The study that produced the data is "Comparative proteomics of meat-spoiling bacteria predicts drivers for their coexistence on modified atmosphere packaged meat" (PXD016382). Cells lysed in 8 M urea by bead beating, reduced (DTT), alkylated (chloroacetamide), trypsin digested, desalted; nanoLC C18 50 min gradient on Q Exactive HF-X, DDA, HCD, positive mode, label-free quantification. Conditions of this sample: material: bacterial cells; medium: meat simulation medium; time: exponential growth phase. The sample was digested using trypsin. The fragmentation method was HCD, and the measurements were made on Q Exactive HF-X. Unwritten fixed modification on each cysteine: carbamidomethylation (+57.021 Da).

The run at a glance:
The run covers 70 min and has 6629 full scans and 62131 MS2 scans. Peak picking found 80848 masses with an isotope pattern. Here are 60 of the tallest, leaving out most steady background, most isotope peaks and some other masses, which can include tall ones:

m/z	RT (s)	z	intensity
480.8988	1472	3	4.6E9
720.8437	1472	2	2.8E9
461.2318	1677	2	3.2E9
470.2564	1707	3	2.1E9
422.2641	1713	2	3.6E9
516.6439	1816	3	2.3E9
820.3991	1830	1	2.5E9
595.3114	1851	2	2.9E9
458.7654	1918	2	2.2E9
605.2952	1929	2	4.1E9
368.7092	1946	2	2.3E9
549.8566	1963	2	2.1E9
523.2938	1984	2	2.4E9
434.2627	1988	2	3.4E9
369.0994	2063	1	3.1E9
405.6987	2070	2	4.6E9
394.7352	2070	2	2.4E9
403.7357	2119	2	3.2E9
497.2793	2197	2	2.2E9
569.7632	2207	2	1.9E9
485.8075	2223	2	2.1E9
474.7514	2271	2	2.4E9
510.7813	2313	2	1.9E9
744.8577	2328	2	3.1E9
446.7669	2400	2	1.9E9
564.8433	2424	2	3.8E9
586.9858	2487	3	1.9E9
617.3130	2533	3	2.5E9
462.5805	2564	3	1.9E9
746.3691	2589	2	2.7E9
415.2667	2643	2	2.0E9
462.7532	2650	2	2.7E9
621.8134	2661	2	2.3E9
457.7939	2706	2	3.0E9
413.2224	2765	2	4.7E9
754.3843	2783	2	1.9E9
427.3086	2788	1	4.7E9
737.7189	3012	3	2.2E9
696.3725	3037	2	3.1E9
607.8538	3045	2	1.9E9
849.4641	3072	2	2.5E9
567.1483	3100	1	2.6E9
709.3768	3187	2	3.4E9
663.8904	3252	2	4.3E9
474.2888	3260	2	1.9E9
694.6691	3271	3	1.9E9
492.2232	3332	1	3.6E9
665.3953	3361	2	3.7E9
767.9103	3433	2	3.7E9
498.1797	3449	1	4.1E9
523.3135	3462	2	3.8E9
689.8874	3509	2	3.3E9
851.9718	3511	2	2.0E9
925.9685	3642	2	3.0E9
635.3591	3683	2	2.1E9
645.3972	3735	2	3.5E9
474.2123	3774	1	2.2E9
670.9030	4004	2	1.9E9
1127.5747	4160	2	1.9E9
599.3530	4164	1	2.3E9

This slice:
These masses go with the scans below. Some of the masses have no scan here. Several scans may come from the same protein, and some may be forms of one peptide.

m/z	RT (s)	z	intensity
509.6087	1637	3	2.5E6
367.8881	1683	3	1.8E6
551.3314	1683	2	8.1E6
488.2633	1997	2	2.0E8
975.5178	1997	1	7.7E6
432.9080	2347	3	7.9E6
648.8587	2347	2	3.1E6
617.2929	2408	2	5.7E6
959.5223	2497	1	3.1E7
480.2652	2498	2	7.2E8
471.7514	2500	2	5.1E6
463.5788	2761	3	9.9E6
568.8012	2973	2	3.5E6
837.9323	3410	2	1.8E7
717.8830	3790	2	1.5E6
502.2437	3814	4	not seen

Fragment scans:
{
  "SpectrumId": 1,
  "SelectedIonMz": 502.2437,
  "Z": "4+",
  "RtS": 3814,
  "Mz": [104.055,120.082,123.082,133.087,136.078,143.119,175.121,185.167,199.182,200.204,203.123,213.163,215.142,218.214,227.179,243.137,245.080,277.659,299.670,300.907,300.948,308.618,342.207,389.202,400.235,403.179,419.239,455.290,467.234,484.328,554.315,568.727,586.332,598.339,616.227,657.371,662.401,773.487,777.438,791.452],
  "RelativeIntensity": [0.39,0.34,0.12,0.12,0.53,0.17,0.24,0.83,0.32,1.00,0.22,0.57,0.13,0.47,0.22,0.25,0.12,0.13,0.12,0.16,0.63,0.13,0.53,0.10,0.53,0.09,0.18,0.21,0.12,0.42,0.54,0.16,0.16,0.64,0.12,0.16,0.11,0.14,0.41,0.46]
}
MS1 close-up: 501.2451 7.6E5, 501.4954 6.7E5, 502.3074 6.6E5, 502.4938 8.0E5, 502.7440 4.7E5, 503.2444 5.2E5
Assigned peaks: nothing assigned
Proposed peptides: not identified

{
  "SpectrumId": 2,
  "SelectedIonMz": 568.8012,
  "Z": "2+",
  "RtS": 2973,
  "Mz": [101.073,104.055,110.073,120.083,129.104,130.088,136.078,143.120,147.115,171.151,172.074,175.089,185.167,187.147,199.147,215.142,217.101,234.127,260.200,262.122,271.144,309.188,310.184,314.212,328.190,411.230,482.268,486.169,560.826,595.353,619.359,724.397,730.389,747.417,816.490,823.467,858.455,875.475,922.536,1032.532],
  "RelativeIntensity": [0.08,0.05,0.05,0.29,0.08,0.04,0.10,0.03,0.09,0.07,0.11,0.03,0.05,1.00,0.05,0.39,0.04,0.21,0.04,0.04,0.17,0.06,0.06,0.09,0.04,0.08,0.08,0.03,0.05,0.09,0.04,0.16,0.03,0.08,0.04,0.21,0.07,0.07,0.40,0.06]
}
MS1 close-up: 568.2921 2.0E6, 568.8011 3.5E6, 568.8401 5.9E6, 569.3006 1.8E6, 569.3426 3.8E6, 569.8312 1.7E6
Assigned peaks:
  147.115 y(1) +K
  260.200 y(2) +L
  619.359 y(5) +MDI
  310.184 y(5)^2
  747.417 y(6) +Q
  875.475 y(7) +Q
  262.122 b(2) +NF
  129.104 y(1)-H2O
  130.088 y(1)-NH3
  730.389 y(6)-NH3
  858.455 y(7)-NH3
  234.127 a(2)
  101.073 imm Q
  104.055 imm M
  120.083 imm F
Proposed peptides:
1. NFQQMDILK | high
Probably mixed in: TIVVEIATYK, charge 2, m/z 568.84; its peaks: b(2) 215.142, b(3) 314.212, y(3) 411.230, y(4) 482.268, y(5) 595.353, y(6) 724.397, y(7) 823.467, y(8) 922.536

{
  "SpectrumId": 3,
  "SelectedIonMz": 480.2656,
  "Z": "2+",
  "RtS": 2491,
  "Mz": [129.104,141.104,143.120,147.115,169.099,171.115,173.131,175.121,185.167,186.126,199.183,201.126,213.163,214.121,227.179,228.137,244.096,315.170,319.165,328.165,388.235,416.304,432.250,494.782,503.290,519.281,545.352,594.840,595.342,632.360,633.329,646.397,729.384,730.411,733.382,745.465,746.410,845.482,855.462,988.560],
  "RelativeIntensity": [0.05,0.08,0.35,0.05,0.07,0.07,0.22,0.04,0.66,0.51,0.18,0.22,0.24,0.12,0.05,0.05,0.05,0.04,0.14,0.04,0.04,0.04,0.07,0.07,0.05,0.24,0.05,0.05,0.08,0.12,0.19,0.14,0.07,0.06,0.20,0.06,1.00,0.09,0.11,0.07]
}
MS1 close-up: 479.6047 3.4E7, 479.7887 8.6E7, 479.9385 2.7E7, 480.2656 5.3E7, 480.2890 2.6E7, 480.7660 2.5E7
Assigned peaks:
  175.121 y(1) +R
  388.235 y(3) +NV
  519.281 y(4) +M
  632.360 y(5) +I
  746.410 y(6) +N
  845.482 y(7) +V
  214.121 b(2) +NV
  328.165 b(3) +N
  729.384 y(6)-NH3
  186.126 a(2)
Proposed peptides:
1. NVNIMNVR | high
Probably mixed in: LLTEALGDK, charge 2, m/z 480.28; its peaks: y(1) 147.115, b(2) 227.179, y(3) 319.165, y(4) 432.250, y(5) 503.290, y(7) 733.382

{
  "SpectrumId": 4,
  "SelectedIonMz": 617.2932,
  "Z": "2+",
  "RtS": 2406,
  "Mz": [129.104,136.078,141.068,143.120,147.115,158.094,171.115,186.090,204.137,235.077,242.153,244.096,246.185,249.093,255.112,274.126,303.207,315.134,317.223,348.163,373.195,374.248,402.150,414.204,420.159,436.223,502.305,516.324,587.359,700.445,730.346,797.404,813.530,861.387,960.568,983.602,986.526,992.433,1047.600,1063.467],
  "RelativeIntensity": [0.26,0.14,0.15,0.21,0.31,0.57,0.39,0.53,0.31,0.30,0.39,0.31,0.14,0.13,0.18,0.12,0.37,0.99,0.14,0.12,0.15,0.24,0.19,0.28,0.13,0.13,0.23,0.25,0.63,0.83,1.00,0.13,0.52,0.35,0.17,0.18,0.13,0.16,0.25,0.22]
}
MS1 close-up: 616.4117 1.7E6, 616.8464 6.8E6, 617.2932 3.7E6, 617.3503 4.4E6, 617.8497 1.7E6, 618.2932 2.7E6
Assigned peaks:
  730.346 y(6)
  861.387 y(7) +M
  992.433 y(8) +M
  1063.467 y(9) +A
  171.115 b(2) +VA
  242.153 b(3) +A
  373.195 b(4) +M
  158.094 y(1)-NH3
  143.120 a(2)
  274.126 int. AAM
Proposed peptides:
1. VAAMMPDDVER | fairly high
Probably mixed in: NASM[Oxidation]ILAAQAVK, charge 2, m/z 616.85; its peaks: y(1) 147.115, b(2) 186.090, y(2) 246.185, y(3) 317.223, b(4) 420.159, y(5) 516.324, y(6) 587.359, y(7) 700.445, y(8) 813.530, y(9) 960.568, y(10) 1047.600

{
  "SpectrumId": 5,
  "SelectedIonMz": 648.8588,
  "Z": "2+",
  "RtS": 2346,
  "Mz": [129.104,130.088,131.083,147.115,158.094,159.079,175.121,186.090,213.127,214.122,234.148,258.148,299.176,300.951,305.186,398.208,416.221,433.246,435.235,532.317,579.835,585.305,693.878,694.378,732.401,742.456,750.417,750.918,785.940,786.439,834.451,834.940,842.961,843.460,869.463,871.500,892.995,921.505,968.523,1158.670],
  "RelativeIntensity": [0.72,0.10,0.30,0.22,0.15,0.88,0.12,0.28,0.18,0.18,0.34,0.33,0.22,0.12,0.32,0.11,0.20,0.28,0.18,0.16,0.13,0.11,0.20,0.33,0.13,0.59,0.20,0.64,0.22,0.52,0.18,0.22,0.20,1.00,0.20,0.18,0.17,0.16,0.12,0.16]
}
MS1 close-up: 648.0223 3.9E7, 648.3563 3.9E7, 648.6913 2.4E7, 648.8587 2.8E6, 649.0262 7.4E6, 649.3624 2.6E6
Assigned peaks:
  175.121 y(1) +R
  732.401 y(6)
  869.463 y(7) +H
  435.235 y(7)^2
  968.523 y(8) +V
  159.079 b(2) +AS
  158.094 y(1)-NH3
  131.083 a(2)
Proposed peptides:
1. ASGLVHDTIIDR | fairly high

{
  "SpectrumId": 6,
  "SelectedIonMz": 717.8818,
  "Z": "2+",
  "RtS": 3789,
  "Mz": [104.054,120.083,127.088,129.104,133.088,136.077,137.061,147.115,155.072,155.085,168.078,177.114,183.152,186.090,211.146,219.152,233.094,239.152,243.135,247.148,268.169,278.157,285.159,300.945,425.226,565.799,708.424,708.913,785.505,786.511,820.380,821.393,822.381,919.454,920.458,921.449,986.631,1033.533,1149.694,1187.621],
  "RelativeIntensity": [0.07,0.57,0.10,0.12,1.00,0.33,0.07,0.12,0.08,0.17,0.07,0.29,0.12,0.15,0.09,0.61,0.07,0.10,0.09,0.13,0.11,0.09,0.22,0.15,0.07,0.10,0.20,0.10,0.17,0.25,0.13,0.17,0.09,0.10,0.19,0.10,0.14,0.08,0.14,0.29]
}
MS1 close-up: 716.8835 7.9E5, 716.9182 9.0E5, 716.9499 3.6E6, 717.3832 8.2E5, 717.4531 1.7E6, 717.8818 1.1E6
Assigned peaks:
  147.115 y(1) +K
  278.157 y(2) +M
  425.226 y(3) +F
  820.380 y(6) +TYM
  919.454 y(7) +V
  247.148 b(2) +FV
  129.104 y(1)-H2O
  219.152 a(2)
  268.169 int. GPI
  104.054 imm M
  120.083 imm F
  136.077 imm Y
  920.458 y(7)+i
Proposed peptides:
1. FVGPIVTYMFMK isolated at M+2 | fairly high

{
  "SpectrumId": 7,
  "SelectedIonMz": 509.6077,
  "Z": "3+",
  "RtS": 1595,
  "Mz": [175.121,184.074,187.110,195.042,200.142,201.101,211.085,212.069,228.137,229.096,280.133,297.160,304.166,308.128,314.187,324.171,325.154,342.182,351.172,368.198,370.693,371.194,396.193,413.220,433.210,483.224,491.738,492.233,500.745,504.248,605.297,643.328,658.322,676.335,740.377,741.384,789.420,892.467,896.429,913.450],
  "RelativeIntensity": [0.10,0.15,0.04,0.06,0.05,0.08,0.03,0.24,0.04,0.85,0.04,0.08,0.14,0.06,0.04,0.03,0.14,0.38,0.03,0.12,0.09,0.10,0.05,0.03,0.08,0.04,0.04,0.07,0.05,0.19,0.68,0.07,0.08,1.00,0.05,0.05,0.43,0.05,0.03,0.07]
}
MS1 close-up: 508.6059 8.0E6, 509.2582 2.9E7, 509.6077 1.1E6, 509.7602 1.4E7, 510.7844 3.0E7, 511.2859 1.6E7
Assigned peaks: nothing assigned
Proposed peptides: unidentified

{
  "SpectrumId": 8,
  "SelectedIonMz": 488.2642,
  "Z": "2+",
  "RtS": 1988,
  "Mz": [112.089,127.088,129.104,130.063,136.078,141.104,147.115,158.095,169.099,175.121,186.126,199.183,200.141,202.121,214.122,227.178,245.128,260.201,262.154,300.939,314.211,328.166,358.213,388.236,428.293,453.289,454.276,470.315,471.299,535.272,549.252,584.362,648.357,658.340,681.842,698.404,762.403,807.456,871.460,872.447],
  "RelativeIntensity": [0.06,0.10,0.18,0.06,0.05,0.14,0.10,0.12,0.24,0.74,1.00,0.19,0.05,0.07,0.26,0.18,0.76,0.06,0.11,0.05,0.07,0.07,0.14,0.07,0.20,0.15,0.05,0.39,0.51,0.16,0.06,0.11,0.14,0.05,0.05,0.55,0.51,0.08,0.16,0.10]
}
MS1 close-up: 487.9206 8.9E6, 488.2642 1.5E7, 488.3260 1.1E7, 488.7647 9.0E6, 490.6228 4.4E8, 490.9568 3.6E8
Against scan 3, this peptide measures about 16.00 Da heavier. Recurring here: scan 3's b(2), b(3), y(1) and y(3). Moved by the same mass: that scan's y(4) to 535.272, y(5) to 648.357, y(6) to 762.403.
Assigned peaks:
  175.121 y(1) +R
  388.236 y(3) +NV
  535.272 y(4) +M[Oxidation]
  648.357 y(5) +I
  762.403 y(6) +N
  214.122 b(2) +NV
  328.166 b(3) +N
  158.095 y(1)-NH3
  584.362 y(5)-CH4SO
  698.404 y(6)-CH4SO
  186.126 a(2)
  112.089 imm R-NH3
Proposed peptides:
1. NVNIM[Oxidation]NVR | high

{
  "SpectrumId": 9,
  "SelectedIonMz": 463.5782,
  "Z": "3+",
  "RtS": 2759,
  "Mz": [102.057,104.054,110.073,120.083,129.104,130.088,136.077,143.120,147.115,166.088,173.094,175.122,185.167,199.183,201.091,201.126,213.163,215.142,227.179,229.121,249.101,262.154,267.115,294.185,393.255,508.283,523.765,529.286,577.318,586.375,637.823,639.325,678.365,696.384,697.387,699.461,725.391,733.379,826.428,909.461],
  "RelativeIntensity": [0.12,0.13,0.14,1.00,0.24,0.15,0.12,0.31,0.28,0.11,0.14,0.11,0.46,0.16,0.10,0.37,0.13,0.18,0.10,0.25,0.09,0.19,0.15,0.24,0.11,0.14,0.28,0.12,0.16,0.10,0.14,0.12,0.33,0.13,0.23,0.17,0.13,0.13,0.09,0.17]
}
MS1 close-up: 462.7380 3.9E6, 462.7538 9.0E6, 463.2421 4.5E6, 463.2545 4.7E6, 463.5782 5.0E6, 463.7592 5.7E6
Assigned peaks: nothing assigned
Proposed peptides: no reliable match

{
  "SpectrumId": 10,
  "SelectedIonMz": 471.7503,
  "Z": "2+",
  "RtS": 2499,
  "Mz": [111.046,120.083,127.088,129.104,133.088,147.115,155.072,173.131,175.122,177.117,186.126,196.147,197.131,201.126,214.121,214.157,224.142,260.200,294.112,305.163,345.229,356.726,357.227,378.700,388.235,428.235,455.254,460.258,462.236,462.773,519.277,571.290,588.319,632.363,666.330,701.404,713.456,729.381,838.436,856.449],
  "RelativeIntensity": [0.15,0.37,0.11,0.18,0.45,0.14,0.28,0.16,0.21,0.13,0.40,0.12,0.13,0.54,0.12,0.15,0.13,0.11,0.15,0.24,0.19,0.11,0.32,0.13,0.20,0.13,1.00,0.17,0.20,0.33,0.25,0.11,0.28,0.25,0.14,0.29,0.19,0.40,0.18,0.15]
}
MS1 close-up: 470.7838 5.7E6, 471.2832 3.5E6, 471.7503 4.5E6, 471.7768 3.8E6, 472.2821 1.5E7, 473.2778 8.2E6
Compared with scan 3, the neutral mass is about 17.03 Da lighter. The peaks in common include scan 3's b(2), y(1), y(3), y(4) and y(5). Moved by the same mass: that scan's y(6) to 729.381.
Assigned peaks:
  175.122 y(1) +R
  388.235 y(3) +NV
  519.277 y(4) +M
  632.363 y(5) +I
  729.381 y(6) +N[Ammonia-loss]
  214.121 b(2) +NV
  294.112 b(3)-NH3
  186.126 a(2)
Proposed peptides:
1. NVN[Ammonia-loss]IMNVR | fairly high

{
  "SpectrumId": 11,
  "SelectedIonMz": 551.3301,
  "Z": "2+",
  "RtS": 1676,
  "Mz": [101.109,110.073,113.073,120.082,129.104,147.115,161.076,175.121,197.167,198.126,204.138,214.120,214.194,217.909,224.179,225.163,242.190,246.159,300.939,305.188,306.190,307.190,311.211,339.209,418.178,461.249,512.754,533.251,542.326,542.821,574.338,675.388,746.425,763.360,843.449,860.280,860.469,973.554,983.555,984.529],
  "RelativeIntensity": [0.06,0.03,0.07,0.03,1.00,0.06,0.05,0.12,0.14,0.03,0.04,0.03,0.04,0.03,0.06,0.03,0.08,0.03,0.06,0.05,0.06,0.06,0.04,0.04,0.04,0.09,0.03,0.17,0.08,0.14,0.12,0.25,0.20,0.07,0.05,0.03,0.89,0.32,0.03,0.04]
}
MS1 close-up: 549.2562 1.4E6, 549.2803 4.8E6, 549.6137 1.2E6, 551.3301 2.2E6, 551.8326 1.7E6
Assigned peaks:
  175.121 y(1) +R
  246.159 y(2) +A
  461.249 y(4) +TN
  574.338 y(5) +I
  675.388 y(6) +T
  746.425 y(7) +A
  860.469 y(8) +N
  973.554 y(9) +I
  242.190 b(2) +KI
  843.449 y(8)-NH3
  224.179 b(2)-H2O
  225.163 b(2)-NH3
  339.209 b(3)-NH3
  101.109 a(1)
  214.194 a(2)
  542.326 precursor-H2O^2
  542.821 precursor-NH3^2
Proposed peptides:
1. KINATITNAR | high

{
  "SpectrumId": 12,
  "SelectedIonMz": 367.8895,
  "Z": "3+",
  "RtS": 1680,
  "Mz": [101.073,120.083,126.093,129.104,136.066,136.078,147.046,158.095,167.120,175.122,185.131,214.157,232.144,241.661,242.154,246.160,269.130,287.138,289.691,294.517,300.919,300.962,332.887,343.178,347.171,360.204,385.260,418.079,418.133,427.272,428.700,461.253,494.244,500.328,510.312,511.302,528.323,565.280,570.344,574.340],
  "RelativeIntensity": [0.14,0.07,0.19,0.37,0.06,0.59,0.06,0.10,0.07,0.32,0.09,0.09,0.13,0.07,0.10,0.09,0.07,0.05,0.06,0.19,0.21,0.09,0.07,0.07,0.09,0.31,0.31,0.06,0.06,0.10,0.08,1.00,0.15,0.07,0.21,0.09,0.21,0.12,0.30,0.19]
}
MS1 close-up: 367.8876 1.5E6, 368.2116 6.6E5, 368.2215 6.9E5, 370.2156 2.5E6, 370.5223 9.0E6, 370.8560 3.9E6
Same neutral mass as scan 11, in a different charge state and at about the same time. Shared peaks include scan 11's y(1), y(2), y(4) and y(5).
Assigned peaks:
  175.122 y(1) +R
  246.160 y(2) +A
  360.204 y(3) +N
  461.253 y(4) +T
  574.340 y(5) +I
  427.272 b(4)
  528.323 b(5) +T
  158.095 y(1)-NH3
  343.178 y(3)-NH3
  510.312 b(5)-H2O
  500.328 a(5)
  269.130 int. NAT-H2O
  287.138 int. NAT
Proposed peptides:
1. KINATITNAR | high

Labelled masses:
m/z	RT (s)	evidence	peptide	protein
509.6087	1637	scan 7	unknown	-
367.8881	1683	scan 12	KINATITNAR	DNA-3-methyladenine glycosylase I (A0AAW9JWG4)
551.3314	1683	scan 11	KINATITNAR	DNA-3-methyladenine glycosylase I (A0AAW9JWG4)
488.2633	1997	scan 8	NVNIM[Oxidation]NVR	rplW
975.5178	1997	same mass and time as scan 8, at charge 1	NVNIM[Oxidation]NVR	rplW
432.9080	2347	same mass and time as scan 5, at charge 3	ASGLVHDTIIDR	DNA-3-methyladenine glycosylase I (A0AAW9JWG4)
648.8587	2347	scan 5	ASGLVHDTIIDR	DNA-3-methyladenine glycosylase I (A0AAW9JWG4)
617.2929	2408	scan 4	VAAMMPDDVER	DNA-3-methyladenine glycosylase I (A0AAW9JWG4)
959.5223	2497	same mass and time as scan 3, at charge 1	NVNIMNVR	rplW
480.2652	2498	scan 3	NVNIMNVR	rplW
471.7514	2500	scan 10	NVN[Ammonia-loss]IMNVR	rplW
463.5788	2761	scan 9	unknown	-
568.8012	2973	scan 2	NFQQMDILK	DNA-3-methyladenine glycosylase I (A0AAW9JWG4)
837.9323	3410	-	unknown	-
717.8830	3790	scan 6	FVGPIVTYMFMK isolated at M+2	DNA-3-methyladenine glycosylase I (A0AAW9JWG4)
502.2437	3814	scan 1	unknown	-

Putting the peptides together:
- Scans 2, 4, 5, 6, 11 and 12: 5 peptides of DNA-3-methyladenine glycosylase I (RAK27_14895, A0AAW9JWG4). These scans cover residues 56-75, 88-97 and 153-176 of its 176 residues.